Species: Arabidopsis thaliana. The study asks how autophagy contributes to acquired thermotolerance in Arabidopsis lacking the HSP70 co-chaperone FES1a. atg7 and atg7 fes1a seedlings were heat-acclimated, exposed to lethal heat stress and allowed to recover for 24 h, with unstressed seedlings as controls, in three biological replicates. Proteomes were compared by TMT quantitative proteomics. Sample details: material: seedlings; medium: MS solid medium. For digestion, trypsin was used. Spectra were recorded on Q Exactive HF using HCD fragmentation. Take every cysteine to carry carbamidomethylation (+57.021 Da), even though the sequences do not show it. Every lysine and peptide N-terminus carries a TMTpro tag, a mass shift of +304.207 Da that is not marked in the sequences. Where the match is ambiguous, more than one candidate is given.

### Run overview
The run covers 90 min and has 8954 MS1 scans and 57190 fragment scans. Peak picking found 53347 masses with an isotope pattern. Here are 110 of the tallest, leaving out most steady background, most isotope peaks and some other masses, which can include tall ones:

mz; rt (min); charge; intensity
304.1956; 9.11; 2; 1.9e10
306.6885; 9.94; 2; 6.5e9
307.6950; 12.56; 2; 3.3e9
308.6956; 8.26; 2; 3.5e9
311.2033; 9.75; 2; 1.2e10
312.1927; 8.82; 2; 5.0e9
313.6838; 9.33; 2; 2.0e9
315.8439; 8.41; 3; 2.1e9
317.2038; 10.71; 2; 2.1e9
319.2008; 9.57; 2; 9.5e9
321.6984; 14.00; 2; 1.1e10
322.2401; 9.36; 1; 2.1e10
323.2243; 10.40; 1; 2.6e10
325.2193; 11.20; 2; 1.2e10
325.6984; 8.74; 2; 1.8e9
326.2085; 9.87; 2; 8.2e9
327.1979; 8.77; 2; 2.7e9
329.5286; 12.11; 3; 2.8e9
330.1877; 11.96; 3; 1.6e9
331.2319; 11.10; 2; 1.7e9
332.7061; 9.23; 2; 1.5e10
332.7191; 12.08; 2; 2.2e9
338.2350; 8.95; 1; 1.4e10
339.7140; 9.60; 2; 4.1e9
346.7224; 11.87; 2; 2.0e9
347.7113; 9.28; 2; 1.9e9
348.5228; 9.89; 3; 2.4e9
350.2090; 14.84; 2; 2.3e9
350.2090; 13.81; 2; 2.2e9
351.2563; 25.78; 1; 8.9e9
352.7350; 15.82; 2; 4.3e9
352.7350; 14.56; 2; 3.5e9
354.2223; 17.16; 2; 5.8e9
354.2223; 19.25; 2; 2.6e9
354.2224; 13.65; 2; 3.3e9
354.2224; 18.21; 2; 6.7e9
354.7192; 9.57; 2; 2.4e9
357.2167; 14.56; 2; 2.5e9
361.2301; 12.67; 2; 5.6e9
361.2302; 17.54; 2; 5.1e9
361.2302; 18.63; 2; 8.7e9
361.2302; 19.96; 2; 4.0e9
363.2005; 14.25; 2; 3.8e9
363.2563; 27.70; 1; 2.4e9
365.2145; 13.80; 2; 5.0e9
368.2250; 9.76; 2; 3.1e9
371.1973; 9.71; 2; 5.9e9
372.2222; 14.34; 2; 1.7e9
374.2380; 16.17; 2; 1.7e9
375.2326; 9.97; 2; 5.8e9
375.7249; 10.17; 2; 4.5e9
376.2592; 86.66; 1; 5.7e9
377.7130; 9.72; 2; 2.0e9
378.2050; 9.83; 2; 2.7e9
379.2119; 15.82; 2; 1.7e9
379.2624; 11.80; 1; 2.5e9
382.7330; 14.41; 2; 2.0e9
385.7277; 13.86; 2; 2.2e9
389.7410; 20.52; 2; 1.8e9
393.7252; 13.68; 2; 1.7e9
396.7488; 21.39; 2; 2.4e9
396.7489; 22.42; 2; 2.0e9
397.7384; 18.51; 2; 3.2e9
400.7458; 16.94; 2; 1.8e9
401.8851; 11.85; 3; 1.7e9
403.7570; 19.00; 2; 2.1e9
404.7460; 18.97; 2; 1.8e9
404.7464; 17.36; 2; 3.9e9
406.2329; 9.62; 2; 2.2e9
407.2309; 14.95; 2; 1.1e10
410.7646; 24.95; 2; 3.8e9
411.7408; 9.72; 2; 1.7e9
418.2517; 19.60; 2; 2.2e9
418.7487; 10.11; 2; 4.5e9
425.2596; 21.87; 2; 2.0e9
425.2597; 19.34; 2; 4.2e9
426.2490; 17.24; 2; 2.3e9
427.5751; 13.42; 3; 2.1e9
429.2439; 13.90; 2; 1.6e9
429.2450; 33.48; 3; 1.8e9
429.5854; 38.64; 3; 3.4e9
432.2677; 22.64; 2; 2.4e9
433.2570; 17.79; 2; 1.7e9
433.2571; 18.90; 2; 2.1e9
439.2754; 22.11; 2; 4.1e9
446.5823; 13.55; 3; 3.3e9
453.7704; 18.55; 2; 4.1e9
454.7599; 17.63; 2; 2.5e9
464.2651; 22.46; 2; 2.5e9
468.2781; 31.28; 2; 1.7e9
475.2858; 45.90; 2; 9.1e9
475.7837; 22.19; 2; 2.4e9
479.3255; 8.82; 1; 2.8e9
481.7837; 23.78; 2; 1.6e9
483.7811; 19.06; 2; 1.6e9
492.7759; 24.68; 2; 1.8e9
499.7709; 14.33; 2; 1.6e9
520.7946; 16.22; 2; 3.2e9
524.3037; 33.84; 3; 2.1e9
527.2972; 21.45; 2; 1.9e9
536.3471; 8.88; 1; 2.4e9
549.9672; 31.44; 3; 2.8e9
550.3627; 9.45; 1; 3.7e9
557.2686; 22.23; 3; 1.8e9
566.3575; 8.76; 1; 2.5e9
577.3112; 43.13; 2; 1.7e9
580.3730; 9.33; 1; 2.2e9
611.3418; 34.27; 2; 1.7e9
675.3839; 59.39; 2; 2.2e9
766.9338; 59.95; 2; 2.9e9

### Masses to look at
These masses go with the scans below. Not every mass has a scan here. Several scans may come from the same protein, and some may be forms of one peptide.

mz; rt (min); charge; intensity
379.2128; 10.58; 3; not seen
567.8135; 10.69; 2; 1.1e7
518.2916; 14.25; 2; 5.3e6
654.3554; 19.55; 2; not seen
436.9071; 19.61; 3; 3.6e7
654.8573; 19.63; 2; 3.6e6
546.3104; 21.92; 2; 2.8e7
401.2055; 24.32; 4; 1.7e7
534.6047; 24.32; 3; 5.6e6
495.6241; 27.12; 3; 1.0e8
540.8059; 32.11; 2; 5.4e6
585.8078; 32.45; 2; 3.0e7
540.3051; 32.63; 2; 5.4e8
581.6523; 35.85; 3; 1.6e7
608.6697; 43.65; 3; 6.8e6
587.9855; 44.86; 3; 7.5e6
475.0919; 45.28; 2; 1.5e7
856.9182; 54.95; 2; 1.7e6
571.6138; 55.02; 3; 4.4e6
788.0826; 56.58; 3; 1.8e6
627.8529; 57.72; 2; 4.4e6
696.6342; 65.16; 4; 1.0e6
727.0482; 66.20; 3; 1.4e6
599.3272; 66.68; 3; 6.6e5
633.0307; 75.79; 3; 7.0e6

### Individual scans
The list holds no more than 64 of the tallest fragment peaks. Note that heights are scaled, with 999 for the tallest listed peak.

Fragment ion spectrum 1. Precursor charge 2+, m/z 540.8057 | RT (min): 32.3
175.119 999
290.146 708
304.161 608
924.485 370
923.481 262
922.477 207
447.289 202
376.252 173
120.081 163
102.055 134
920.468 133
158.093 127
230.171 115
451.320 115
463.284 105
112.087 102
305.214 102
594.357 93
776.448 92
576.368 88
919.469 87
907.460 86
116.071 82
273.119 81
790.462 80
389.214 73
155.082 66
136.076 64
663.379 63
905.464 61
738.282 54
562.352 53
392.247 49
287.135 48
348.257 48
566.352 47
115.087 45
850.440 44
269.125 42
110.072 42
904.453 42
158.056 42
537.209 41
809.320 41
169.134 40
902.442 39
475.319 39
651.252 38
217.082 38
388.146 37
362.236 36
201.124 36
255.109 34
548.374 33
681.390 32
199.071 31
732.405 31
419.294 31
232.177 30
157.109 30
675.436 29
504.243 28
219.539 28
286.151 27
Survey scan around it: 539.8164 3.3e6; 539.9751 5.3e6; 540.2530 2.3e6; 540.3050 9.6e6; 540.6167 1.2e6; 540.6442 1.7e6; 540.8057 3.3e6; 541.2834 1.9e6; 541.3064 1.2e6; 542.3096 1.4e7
Interpreted peaks:
112.09  immonium R-NH3
157.11  y1-H2O
158.09  y1-NH3
175.12  y1
273.12  y2-NH3
290.15  y2
305.21  intact tag
348.26  a1
376.25  b1
388.15  y3-NH3
463.28  b2
504.24  y4
548.37  a3
576.37  b3
675.44  b4
790.46  b5
Suggested sequence: ASIVDDR via the M+1 peak, 0.85 or GLTVDDR via the M+1 peak, 0.10
The evidence is split between these peptides.
Source protein: Uncharacterized protein (C24_LOCUS13339, A0A5S9XE43)

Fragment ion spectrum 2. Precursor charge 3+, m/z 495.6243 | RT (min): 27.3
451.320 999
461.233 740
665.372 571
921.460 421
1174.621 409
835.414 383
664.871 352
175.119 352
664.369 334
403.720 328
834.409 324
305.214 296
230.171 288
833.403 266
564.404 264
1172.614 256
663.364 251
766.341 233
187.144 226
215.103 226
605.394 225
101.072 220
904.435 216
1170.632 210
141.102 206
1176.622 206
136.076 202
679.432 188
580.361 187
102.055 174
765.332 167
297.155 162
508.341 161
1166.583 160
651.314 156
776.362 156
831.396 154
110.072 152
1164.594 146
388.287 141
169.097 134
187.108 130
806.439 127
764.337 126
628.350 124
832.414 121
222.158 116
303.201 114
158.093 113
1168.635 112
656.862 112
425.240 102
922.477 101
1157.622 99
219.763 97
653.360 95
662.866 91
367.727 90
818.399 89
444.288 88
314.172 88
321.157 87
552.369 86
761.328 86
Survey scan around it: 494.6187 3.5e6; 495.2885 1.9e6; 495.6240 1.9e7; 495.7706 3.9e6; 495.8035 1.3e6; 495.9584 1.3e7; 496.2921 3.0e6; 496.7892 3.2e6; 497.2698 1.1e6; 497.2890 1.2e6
Interpreted peaks:
102.06  immonium E
305.21  intact tag
403.72  b4++
451.32  y1
461.23  b5++
564.40  y2
679.43  y3
806.44  b4
904.44  b5-NH3
921.46  b5
Suggested sequence: RTEDDIK, 0.35 or another sequence or form, 0.65
Source protein: Cytochrome b-c1 complex subunit Rieske-1, mitochondrial (UCR1-1, Q94JS0) (or a close relative), if the peptide is right

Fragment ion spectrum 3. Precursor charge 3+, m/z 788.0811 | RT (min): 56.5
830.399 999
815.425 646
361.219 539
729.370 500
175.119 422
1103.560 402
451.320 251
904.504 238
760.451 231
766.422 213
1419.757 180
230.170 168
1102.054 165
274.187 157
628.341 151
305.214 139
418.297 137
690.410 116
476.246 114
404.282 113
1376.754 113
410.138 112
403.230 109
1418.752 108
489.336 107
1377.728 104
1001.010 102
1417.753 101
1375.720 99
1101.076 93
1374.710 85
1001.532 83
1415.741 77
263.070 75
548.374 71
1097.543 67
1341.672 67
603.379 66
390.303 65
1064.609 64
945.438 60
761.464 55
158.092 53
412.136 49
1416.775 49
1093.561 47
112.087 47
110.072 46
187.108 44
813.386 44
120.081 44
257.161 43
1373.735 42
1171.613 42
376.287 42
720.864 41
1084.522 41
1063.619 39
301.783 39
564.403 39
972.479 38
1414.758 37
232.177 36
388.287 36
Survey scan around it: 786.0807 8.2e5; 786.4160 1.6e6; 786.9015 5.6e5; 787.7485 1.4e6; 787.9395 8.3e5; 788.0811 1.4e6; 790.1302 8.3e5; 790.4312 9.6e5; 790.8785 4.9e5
Interpreted peaks:
112.09  immonium R-NH3
158.09  y1-NH3
175.12  y1
187.11  internal SV
257.16  y2-NH3
274.19  y2
305.21  intact tag
361.22  y3
390.30  a1
418.30  b1
476.25  y4
489.34  b2
603.38  b3
690.41  b4
729.37  y13++
766.42  b12++
830.40  y7
904.50  b6
972.48  y18++
1001.01  b16++
Suggested sequence: LANSVDVGSLRDPQEDSVR via the M+1 peak, 0.99
Source protein: Cytochrome b-c1 complex subunit Rieske-1, mitochondrial (UCR1-1, Q94JS0) (or a close relative)

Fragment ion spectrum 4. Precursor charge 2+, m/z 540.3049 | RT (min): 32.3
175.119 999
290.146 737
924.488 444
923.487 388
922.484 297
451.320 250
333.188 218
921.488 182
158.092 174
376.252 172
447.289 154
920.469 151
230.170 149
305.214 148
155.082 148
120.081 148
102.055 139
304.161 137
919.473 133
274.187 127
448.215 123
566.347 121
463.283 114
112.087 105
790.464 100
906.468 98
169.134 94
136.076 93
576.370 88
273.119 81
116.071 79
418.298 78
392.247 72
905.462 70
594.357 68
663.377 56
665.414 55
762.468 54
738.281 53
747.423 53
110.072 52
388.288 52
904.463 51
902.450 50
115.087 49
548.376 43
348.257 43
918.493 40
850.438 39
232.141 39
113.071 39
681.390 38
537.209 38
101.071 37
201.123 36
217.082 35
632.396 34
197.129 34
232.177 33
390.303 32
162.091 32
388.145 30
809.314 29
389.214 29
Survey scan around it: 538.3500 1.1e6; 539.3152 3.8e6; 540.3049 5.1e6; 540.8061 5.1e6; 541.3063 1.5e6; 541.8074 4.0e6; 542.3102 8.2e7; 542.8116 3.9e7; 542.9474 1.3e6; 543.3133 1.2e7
Interpreted peaks:
112.09  immonium R-NH3
158.09  y1-NH3
175.12  y1
273.12  y2-NH3
290.15  y2
305.21  intact tag
348.26  a1
376.25  b1
388.15  y3-NH3
463.28  b2
548.38  a3
576.37  b3
762.47  a5
790.46  b5
Suggested sequence: ASIVDDR, 0.55 or another sequence or form, 0.45
Source protein: Uncharacterized protein (C24_LOCUS13339, A0A5S9XE43), if the peptide is right

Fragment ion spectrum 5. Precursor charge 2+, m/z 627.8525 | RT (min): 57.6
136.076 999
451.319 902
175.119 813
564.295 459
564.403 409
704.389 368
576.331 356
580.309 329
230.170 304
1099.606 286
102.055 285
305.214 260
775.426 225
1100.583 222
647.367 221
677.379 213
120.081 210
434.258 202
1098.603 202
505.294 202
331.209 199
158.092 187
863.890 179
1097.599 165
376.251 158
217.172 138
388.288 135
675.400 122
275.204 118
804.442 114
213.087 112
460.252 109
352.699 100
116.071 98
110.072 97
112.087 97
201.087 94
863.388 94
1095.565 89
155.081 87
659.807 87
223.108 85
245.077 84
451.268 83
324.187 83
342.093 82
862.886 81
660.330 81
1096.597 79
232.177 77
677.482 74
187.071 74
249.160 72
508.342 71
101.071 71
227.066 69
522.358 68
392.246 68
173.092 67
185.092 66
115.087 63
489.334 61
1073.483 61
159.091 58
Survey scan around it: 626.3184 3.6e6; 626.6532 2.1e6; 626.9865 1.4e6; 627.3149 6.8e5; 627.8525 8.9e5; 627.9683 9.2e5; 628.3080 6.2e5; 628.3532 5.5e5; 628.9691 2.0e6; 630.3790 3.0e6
Interpreted peaks:
102.06  immonium E
112.09  immonium R-NH3
136.08  immonium Y
158.09  y1-NH3
175.12  y1
305.21  intact tag
376.25  b1
451.27  y3
489.33  b2
580.31  y4
675.40  b4
804.44  b5
Suggested sequence: AIADEYLR, 0.98
Source protein: DNA replication licensing factor MCM6 (MCM6, F4KAB8)
Looks chimeric with: EAAAGAEDDALLK (3+, m/z 628.02): y1 451.32, b2 505.29, y2 564.40, b3 576.33, b4 647.37, b5 704.39, b6 775.43

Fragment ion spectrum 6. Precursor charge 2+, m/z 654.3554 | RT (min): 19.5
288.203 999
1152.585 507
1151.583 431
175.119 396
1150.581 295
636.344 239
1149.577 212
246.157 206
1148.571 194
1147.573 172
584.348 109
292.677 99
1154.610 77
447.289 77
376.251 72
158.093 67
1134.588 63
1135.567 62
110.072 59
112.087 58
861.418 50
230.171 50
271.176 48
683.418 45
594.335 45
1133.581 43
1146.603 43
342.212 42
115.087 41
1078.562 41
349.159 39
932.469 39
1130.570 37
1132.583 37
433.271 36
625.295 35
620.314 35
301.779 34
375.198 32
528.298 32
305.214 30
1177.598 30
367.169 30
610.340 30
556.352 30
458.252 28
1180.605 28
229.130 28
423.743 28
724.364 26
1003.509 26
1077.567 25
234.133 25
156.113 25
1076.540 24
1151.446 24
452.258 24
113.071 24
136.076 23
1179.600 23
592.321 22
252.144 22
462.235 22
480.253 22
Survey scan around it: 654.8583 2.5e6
Interpreted peaks:
110.07  immonium H
112.09  immonium R-NH3
136.08  immonium Y
158.09  y1-NH3
175.12  y1
229.13  y2-NH3
246.16  y2
305.21  intact tag
342.21  b4++
375.20  y3
376.25  b1
423.74  b5++
447.29  b2
458.25  b6-H2O++
462.24  y4
556.35  a3
584.35  b3
625.30  y5
683.42  b4
724.36  y6
861.42  y7
Suggested sequence: AAHVYSEAR, 0.99
Source protein: Galactokinase (GAL1, Q9SEE5)

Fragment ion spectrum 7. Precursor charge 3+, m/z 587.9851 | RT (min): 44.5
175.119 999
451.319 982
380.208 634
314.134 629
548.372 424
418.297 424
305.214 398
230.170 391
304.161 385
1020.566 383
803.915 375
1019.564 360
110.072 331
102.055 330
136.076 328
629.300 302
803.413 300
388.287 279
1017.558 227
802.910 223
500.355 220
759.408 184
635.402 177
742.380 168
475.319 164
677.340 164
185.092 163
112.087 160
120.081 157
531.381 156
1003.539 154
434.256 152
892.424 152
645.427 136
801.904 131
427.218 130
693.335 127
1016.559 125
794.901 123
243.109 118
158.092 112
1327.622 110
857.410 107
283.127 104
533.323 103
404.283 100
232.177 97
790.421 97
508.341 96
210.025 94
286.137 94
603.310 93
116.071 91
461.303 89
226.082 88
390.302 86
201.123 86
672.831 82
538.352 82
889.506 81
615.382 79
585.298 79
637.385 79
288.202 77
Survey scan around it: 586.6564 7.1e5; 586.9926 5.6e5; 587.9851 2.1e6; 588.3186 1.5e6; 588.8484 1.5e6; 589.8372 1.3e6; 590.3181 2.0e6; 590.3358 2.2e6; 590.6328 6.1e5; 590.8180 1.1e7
Interpreted peaks:
102.06  immonium E
112.09  immonium R-NH3
158.09  y1-NH3
175.12  y1
286.14  internal DIG
304.16  y2
305.21  intact tag
380.21  y6++
390.30  a1
418.30  b1
531.38  b2
629.30  y5-NH3
645.43  b3
672.83  y11++
742.38  y6-NH3
759.41  y6
857.41  y7-NH3
1003.54  b6
1327.62  y11-NH3
Suggested sequence: ILNNEDIGREER, 0.90
Source protein: Uncharacterized protein (C24_LOCUS13339, A0A5S9XE43)

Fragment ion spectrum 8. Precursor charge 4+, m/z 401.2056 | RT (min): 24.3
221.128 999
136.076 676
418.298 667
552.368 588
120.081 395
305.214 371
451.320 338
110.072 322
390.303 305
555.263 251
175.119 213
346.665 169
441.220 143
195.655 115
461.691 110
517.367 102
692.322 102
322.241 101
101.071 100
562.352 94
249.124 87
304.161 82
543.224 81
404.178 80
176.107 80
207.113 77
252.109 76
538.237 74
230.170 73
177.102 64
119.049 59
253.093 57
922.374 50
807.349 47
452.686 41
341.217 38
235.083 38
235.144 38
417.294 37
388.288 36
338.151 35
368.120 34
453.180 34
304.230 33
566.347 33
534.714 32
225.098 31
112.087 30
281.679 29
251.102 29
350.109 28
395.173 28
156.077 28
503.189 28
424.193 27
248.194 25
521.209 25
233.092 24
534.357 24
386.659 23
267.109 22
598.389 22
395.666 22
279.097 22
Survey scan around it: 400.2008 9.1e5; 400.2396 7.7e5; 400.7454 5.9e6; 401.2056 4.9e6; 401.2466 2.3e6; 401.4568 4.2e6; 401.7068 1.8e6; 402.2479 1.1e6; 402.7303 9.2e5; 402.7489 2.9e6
Interpreted peaks:
110.07  immonium H
112.09  immonium R-NH3
136.08  immonium Y
175.12  y1
225.10  internal DH-CO
251.10  internal YD-CO
252.11  internal HN
253.09  internal DH
267.11  internal HE
279.10  internal YD
304.16  y2
305.21  intact tag
338.15  y5-NH3++
346.67  y5++
368.12  internal DDH
390.30  a1
395.17  y6-H2O++
395.67  y6-NH3++
404.18  y6++
418.30  b1
424.19  y3-NH3
441.22  y3
452.69  y7-H2O++
453.18  y7-NH3++
461.69  y7++
517.37  b2
534.71  y8-NH3++
538.24  y4-NH3
543.22  y8++
555.26  y4
692.32  y5
807.35  y6
922.37  y7
Suggested sequence: IVYDDHNHER, 0.99
Source protein: Cytochrome b-c1 complex subunit Rieske-1, mitochondrial (UCR1-1, Q94JS0) (or a close relative)

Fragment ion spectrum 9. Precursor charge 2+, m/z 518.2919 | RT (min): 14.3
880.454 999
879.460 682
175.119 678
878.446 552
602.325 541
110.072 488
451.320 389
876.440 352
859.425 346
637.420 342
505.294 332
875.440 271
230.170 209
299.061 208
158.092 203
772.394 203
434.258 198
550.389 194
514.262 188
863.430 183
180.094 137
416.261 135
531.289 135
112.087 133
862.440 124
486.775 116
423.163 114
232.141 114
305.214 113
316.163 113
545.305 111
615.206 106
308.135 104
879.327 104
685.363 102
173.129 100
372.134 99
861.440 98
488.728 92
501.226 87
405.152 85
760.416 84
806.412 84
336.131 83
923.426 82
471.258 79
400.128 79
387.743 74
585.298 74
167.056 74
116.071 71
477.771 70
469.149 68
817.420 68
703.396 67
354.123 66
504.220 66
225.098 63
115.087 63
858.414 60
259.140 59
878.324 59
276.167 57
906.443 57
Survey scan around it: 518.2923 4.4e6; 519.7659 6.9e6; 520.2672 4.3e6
Interpreted peaks:
112.09  immonium R-NH3
158.09  y1-NH3
175.12  y1
259.14  y2-NH3
276.17  y2
305.21  intact tag
316.16  y3-NH3
434.26  b1
505.29  b2
514.26  y5-NH3
531.29  y5
585.30  y6-NH3
602.33  y6
703.40  b4
760.42  b5
Suggested sequence: EAPTGTR, 0.95
Source protein: Mitochondrial uncoupling protein 3 (PUMP3, Q9XI74)

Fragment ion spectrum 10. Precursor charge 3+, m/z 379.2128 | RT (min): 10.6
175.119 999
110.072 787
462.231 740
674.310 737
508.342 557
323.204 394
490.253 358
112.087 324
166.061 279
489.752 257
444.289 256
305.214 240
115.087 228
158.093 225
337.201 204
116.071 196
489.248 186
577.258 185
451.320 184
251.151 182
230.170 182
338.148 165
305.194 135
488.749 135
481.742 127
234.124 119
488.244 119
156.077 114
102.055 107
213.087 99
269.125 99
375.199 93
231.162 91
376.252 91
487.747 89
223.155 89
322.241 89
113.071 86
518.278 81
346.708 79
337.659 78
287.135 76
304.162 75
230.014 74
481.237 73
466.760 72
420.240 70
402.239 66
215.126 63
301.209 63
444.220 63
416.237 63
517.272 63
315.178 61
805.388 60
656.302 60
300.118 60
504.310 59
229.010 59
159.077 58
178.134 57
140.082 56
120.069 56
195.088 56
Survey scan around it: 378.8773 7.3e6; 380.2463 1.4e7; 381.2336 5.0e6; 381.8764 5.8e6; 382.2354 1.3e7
Interpreted peaks:
102.06  immonium E
112.09  immonium R-NH3
158.09  y1-NH3
175.12  y1
231.16  b1++
287.14  y2-NH3
300.12  internal PDS
304.16  y2
305.21  intact tag
337.20  b3++
337.66  y6++
375.20  y3
416.24  b5++
444.22  y4-H2O
462.23  y4
577.26  y5
656.30  y6-H2O
674.31  y6
Suggested sequence: RPDSAER via the M+1 peak, 0.99
Source protein: Eukaryotic translation initiation factor 3 subunit F (TIF3F1, O04202)

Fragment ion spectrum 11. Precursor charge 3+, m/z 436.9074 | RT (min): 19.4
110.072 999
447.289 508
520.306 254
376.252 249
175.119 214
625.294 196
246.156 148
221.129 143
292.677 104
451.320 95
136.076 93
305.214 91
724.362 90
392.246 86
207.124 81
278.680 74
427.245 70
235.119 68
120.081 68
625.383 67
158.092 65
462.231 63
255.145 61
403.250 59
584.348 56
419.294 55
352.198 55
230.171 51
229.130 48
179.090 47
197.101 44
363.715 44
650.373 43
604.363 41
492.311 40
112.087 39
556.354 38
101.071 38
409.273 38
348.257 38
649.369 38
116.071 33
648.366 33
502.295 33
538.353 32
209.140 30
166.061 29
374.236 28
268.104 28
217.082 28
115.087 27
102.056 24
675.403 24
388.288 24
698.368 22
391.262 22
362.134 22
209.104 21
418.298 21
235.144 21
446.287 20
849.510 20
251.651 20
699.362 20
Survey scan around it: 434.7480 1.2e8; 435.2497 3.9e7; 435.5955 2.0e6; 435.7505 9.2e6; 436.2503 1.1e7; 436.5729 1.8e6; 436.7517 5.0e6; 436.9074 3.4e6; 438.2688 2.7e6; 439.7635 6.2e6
Interpreted peaks:
102.06  immonium E
110.07  immonium H
112.09  immonium R-NH3
136.08  immonium Y
158.09  y1-NH3
175.12  y1
209.10  internal AH
217.08  internal SE
229.13  y2-NH3
246.16  y2
292.68  b3++
305.21  intact tag
348.26  a1
376.25  b1
419.29  a2
447.29  b2
462.23  y4
556.35  a3
584.35  b3
625.29  y5
724.36  y6
Suggested sequence: AAHVYSEAR via the M+1 peak, 0.99
Source protein: Galactokinase (GAL1, Q9SEE5)

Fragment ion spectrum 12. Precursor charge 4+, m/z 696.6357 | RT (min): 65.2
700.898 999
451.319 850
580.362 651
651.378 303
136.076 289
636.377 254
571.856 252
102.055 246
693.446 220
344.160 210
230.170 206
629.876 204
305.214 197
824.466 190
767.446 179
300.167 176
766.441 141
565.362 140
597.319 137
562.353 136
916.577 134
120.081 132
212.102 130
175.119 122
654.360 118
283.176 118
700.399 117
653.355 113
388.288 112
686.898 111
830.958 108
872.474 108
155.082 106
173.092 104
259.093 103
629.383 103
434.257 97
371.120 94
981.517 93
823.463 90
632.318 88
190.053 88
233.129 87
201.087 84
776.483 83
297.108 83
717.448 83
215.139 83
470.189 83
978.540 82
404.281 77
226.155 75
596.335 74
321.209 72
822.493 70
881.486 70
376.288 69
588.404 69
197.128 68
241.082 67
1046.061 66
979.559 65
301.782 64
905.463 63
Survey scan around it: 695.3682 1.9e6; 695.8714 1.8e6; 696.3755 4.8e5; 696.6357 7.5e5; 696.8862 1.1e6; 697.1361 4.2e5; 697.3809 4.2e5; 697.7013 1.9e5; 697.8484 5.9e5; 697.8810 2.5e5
Interpreted peaks:
102.06  immonium E
136.08  immonium Y
155.08  internal TA-H2O
173.09  internal TA
201.09  internal AE
241.08  internal EE-H2O
259.09  internal EE
305.21  intact tag
434.26  b1
451.32  y1
562.35  y2-H2O
571.86  b4++
580.36  y2
597.32  b2
636.38  b5++
693.45  y3
700.90  b6++
822.49  y4
830.96  b8++
872.47  b9-H2O++
881.49  b9++
981.52  b11++
Suggested sequence: EYLKEEPYTAEEIEK, 0.99
Source protein: Galactokinase (GAL1, Q9SEE5)

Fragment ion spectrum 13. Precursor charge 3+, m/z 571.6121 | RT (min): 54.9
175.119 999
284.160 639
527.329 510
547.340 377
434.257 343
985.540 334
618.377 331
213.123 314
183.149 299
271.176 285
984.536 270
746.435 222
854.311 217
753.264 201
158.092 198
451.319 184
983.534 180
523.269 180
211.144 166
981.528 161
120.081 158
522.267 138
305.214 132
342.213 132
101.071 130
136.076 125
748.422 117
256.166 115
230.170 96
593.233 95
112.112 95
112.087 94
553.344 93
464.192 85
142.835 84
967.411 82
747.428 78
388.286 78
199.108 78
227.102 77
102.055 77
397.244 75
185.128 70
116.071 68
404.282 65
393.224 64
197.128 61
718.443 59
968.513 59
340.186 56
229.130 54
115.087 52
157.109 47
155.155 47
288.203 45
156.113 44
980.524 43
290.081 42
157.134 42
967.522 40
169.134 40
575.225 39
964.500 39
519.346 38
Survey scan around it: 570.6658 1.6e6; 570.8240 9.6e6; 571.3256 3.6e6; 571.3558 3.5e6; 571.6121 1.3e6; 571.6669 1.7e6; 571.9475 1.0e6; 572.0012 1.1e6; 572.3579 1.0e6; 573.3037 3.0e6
Interpreted peaks:
101.07  immonium Q
102.06  immonium E
112.09  immonium R-NH3
157.11  y1-H2O
158.09  y1-NH3
175.12  y1
305.21  intact tag
434.26  b1
464.19  y3
519.35  a2
547.34  b2
575.23  y4-H2O
593.23  y4
618.38  b3
718.44  a4
746.44  b4
753.26  y5
854.31  y6
Suggested sequence: ELAQLTCECER, 0.99
Source protein: Galactokinase (GAL1, Q9SEE5)

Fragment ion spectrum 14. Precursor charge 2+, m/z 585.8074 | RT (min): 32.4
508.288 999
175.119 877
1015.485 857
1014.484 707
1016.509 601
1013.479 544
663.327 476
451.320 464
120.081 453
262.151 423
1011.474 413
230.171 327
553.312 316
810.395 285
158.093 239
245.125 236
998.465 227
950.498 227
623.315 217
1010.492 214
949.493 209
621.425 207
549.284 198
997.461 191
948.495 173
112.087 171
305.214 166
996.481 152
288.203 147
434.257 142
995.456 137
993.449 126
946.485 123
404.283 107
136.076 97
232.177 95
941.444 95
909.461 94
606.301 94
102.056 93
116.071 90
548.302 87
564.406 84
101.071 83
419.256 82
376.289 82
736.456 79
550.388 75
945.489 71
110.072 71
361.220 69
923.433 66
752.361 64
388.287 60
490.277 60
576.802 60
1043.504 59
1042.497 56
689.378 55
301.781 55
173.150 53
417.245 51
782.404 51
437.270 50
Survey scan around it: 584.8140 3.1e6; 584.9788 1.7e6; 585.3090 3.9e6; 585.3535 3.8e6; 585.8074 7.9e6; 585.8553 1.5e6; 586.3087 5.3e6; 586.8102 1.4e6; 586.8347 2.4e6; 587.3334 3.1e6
Interpreted peaks:
102.06  immonium E
112.09  immonium R-NH3
120.08  immonium F
158.09  y1-NH3
175.12  y1
245.13  y2-NH3
262.15  y2
305.21  intact tag
361.22  y3
419.26  b1
490.28  y4-H2O
508.29  y4
548.30  b2
576.80  p-H2O++
623.32  y5
663.33  b3
752.36  y6
782.40  a4
810.40  b4
909.46  b5
Suggested sequence: NEDFVSR, 0.99
Source protein: Probable quinone oxidoreductase (At5g61510, A0A5S9YGR8)

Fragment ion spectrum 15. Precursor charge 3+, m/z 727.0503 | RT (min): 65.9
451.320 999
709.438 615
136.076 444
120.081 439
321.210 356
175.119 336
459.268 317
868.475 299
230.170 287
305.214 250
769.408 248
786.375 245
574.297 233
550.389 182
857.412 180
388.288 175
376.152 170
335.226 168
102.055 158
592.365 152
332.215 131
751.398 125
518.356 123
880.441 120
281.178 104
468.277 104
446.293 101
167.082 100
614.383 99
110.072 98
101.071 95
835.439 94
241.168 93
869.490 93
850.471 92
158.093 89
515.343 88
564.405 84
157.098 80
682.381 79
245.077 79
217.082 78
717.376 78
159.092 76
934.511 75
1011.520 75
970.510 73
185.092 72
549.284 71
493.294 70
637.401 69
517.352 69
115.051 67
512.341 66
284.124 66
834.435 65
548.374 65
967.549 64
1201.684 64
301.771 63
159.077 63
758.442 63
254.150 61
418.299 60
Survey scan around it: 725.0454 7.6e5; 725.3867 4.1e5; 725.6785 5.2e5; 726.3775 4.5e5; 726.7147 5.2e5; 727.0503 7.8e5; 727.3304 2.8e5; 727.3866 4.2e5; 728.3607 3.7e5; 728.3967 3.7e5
Interpreted peaks:
101.07  immonium Q
136.08  immonium Y
158.09  y1-NH3
175.12  y1
284.12  internal APD
305.21  intact tag
459.27  y4
468.28  b1
574.30  y5
682.38  b3
751.40  b4-H2O
769.41  b4
786.38  y7
850.47  b5-H2O
857.41  y8
868.48  b5
967.55  b6
970.51  y9
Suggested sequence: YVDSVVGGQIAPDN[Deamidated]NIGR, 0.98
Source protein: Eukaryotic translation initiation factor 3 subunit F (TIF3F1, O04202)

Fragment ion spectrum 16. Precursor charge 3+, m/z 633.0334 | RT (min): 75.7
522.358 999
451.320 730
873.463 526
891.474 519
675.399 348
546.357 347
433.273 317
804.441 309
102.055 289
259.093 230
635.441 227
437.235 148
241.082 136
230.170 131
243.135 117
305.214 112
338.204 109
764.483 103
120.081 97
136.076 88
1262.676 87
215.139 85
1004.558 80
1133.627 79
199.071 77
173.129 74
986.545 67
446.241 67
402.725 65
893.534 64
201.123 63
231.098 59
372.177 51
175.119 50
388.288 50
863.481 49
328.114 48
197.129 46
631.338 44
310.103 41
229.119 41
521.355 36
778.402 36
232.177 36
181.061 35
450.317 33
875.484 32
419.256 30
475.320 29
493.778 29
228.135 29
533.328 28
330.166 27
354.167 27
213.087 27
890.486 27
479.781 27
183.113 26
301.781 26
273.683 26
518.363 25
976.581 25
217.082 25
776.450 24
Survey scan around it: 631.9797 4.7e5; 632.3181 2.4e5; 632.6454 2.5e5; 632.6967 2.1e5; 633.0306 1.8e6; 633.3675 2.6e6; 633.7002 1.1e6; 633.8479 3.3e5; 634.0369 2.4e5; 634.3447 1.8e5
Interpreted peaks:
102.06  immonium E
173.13  internal SI-CO
183.11  internal SI-H2O
199.07  internal ES-H2O
201.12  internal SI
215.14  internal LE-CO
217.08  internal ES
231.10  internal EE-CO
241.08  internal EE-H2O
243.14  internal LE
259.09  internal EE
305.21  intact tag
330.17  internal ESI
354.17  internal LEE-H2O
372.18  internal LEE
433.27  b1
451.32  y1
518.36  a2
522.36  y2
546.36  b2
635.44  y3
675.40  b3
764.48  y4
776.45  a4
804.44  b4
863.48  a5
873.46  b5-H2O
891.47  b5
893.53  y5
986.55  b6-H2O
1004.56  b6
Suggested sequence: QLEESIEEIAK, 0.99
Source protein: Transmembrane protein (AN1_LOCUS2791, A0A654EF00)

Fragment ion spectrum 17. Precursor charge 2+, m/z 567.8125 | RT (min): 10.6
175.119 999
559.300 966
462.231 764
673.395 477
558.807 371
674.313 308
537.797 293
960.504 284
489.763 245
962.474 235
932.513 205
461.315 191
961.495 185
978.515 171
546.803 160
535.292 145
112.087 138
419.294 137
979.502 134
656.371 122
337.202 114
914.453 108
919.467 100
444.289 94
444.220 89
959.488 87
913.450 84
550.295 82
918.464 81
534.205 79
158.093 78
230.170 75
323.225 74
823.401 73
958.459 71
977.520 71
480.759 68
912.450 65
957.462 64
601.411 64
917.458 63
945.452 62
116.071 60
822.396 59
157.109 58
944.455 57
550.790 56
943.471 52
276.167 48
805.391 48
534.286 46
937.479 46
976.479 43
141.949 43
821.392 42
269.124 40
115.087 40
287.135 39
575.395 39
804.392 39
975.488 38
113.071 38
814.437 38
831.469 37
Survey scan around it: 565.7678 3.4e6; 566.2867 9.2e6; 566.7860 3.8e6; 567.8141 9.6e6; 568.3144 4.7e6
Interpreted peaks:
112.09  immonium R-NH3
157.11  y1-H2O
158.09  y1-NH3
175.12  y1
287.14  y2-NH3
444.22  y4-H2O
461.32  b1
462.23  y4
480.76  b6++
558.81  p-H2O++
559.30  p-NH3++
656.37  b3-NH3
673.40  b3
674.31  y6
814.44  b5-NH3
831.47  b5
932.51  a6
943.47  b6-NH3
960.50  b6
Suggested sequence: RPDSAER, 0.80 or another sequence or form, 0.20
Source protein: Eukaryotic translation initiation factor 3 subunit F (TIF3F1, O04202), if the peptide is right

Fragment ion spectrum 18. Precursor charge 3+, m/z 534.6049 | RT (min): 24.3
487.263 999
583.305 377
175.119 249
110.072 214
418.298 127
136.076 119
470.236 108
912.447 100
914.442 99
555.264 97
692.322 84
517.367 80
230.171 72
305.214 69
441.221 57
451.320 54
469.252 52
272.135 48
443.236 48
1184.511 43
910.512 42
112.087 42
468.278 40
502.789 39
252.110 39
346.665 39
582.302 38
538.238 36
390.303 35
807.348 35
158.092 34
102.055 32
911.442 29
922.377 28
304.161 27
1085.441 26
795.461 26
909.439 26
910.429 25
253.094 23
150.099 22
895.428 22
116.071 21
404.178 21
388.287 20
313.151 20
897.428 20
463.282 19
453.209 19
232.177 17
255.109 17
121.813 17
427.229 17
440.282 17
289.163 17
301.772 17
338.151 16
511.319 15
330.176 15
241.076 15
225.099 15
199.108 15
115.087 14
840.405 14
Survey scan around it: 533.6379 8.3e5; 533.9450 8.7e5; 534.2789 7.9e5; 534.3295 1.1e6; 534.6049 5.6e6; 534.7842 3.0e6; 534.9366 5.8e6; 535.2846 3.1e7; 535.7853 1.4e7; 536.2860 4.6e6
Same neutral mass as scan 8, at another charge and at about the same time. Recurring here: that scan's y2, y3, y4, y5, y5++, y6, y6++ and y7.
Interpreted peaks:
102.06  immonium E
110.07  immonium H
112.09  immonium R-NH3
136.08  immonium Y
158.09  y1-NH3
175.12  y1
304.16  y2
305.21  intact tag
338.15  y5-NH3++
346.67  y5++
390.30  a1
404.18  y6++
418.30  b1
441.22  y3
517.37  b2
538.24  y4-NH3
555.26  y4
692.32  y5
795.46  b4
807.35  y6
922.38  y7
1085.44  y8
1184.51  y9
Suggested sequence: IVYDDHNHER, 0.99
Source protein: Cytochrome b-c1 complex subunit Rieske-1, mitochondrial (UCR1-1, Q94JS0) (or a close relative)

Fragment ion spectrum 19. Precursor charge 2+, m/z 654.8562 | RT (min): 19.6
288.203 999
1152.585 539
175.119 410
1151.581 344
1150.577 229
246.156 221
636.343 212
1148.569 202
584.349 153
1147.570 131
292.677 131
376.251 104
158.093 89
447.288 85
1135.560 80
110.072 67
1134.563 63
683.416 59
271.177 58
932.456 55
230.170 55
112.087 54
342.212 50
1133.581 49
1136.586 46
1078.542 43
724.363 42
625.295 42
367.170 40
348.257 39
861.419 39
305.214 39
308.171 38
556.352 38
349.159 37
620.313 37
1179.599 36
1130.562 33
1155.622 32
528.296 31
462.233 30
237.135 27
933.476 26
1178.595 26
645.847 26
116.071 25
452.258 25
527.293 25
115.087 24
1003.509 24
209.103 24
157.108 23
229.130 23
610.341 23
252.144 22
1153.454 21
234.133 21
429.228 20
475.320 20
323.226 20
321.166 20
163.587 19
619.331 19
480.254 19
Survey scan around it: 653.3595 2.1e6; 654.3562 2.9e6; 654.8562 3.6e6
Interpreted peaks:
110.07  immonium H
112.09  immonium R-NH3
157.11  y1-H2O
158.09  y1-NH3
175.12  y1
229.13  y2-NH3
246.16  y2
305.21  intact tag
308.17  internal AHV
342.21  b4++
348.26  a1
376.25  b1
447.29  b2
462.23  y4
556.35  a3
584.35  b3
625.30  y5
645.85  p-NH3++
683.42  b4
724.36  y6
861.42  y7
932.46  y8
1133.58  b8
Suggested sequence: AAHVYSEAR via the M+1 peak, 0.99
Source protein: Galactokinase (GAL1, Q9SEE5)

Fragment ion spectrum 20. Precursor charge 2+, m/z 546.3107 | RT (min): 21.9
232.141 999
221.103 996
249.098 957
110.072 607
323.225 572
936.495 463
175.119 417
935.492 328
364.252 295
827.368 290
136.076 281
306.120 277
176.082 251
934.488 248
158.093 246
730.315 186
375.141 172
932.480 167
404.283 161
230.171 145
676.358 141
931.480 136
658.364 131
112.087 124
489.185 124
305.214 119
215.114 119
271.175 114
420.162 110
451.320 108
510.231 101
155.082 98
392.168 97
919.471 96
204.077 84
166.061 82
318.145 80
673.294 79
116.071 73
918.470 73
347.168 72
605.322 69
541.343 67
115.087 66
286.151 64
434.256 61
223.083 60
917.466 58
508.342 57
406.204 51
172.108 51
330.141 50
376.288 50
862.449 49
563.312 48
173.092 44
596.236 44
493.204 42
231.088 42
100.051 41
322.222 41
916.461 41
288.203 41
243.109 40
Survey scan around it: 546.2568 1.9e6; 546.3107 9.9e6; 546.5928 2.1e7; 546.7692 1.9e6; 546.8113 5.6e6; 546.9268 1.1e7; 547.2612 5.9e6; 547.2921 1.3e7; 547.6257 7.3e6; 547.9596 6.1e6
Interpreted peaks:
112.09  immonium R-NH3
158.09  y1-NH3
175.12  y1
286.15  y3-NH3
305.21  intact tag
434.26  b1
605.32  b3
658.36  y7
676.36  b4
Suggested sequence: ENGALGAR, 0.90
Source protein: Galactokinase (GAL1, Q9SEE5)

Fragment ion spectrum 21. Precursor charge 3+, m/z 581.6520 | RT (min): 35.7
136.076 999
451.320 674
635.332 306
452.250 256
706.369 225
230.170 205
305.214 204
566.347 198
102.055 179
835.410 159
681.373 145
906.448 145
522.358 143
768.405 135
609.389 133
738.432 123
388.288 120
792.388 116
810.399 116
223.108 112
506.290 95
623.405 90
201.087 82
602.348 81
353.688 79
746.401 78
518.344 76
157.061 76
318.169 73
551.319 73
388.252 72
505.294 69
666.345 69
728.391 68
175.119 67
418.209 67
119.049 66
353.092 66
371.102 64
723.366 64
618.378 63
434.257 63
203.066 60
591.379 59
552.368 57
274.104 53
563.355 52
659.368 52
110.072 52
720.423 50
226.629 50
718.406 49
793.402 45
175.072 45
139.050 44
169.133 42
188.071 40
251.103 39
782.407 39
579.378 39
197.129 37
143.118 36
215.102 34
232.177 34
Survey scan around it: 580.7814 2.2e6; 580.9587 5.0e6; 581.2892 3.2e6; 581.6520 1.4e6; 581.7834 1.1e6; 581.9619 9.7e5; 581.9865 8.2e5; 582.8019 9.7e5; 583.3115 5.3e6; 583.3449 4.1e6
Interpreted peaks:
102.06  immonium E
305.21  intact tag
451.32  y1
506.29  b2
522.36  y2
623.41  y3
635.33  b3
706.37  b4
720.42  y4-H2O
738.43  y4
835.41  b5
906.45  b6
Suggested sequence: SNEAEAVDTAK, 0.99
Source protein: Ubiquitin-conjugating enzyme E2 35 (UBC35, Q94A97)

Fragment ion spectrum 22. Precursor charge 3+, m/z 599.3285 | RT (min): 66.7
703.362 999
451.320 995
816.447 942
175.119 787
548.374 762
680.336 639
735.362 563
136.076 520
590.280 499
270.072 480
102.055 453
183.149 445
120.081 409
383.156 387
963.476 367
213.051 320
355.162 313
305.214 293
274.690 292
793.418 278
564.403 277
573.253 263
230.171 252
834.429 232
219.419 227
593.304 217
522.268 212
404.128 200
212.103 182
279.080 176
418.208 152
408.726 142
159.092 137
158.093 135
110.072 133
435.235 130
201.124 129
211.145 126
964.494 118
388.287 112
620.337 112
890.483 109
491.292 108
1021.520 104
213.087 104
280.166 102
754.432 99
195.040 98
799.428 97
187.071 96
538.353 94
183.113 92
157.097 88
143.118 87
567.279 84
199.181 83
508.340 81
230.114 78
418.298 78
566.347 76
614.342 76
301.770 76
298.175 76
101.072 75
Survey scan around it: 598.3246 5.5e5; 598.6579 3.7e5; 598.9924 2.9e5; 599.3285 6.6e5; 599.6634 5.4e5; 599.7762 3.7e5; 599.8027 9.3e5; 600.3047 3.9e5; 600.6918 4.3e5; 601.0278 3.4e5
Interpreted peaks:
102.06  immonium E
159.09  immonium W
274.69  y2++
305.21  intact tag
451.32  y1
491.29  b1
548.37  y2
620.34  b2
735.36  b3
834.43  b4
963.48  b5
Suggested sequence: WEDVEVGEPK, 0.99
Source protein: Probable quinone oxidoreductase (At5g61510, A0A5S9YGR8)

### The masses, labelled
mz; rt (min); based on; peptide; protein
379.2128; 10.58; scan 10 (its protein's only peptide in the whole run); RPDSAER via the M+1 peak; TIF3F1 (rests on one peptide)
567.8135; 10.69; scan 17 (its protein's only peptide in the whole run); RPDSAER (uncertain); TIF3F1, if the peptide is right (rests on one peptide)
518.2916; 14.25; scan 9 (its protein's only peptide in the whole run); EAPTGTR; PUMP3 (rests on one peptide)
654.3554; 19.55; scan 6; AAHVYSEAR; GAL1
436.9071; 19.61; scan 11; AAHVYSEAR via the M+1 peak; GAL1
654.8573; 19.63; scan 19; AAHVYSEAR via the M+1 peak; GAL1
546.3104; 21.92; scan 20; ENGALGAR; GAL1
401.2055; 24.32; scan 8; IVYDDHNHER; UCR1-1 (or a close relative)
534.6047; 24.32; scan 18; IVYDDHNHER; UCR1-1 (or a close relative)
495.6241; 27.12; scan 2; RTEDDIK (only a guess); UCR1-1 (or a close relative), if the peptide is right
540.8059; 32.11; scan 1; ASIVDDR via the M+1 peak; Uncharacterized protein (A0A5S9XE43)
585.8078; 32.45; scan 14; NEDFVSR; Probable quinone oxidoreductase (A0A5S9YGR8)
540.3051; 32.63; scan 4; ASIVDDR (uncertain); Uncharacterized protein (A0A5S9XE43), if the peptide is right
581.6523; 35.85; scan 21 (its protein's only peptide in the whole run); SNEAEAVDTAK; UBC35 (rests on one peptide)
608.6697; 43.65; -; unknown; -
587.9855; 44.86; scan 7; ILNNEDIGREER; Uncharacterized protein (A0A5S9XE43)
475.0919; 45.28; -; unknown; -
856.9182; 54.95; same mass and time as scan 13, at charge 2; ELAQLTCECER; GAL1
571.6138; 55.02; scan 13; ELAQLTCECER; GAL1
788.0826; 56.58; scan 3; LANSVDVGSLRDPQEDSVR via the M+1 peak; UCR1-1 (or a close relative)
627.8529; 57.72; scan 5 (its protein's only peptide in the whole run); AIADEYLR; MCM6 (rests on one peptide)
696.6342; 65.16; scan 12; EYLKEEPYTAEEIEK; GAL1
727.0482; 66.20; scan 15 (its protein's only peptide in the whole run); YVDSVVGGQIAPDN[Deamidated]NIGR; TIF3F1 (rests on one peptide)
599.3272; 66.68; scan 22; WEDVEVGEPK; Probable quinone oxidoreductase (A0A5S9YGR8)
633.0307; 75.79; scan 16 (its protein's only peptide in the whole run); QLEESIEEIAK; Transmembrane protein (A0A654EF00) (rests on one peptide)

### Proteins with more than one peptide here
- Scans 1 and 7: 2 peptides of Uncharacterized protein (C24_LOCUS13339, A0A5S9XE43). These scans cover residues 877-883 and 929-940 of its 1199 residues. Scan 4 may belong here too.
- Scans 3, 8 and 18: 2 peptides of Cytochrome b-c1 complex subunit Rieske-1, mitochondrial (UCR1-1, Q94JS0). These scans cover residues 91-100 and 184-202 of its 272 residues. Each could also come from a close relative. Scan 2 may belong here too.
- Scans 6, 11, 12, 13, 19 and 20: 4 peptides of Galactokinase (GAL1, Q9SEE5). These scans cover residues 190-200, 319-333, 365-373 and 426-433 of its 496 residues.
- Scans 10 and 15: 2 peptides of Eukaryotic translation initiation factor 3 subunit F (TIF3F1, O04202). These scans cover residues 45-51 and 221-238 of its 293 residues. Scan 17 may belong here too.
- Scans 14 and 22: 2 peptides of Probable quinone oxidoreductase (At5g61510, A0A5S9YGR8). These scans cover residues 100-109 and 276-282 of its 406 residues.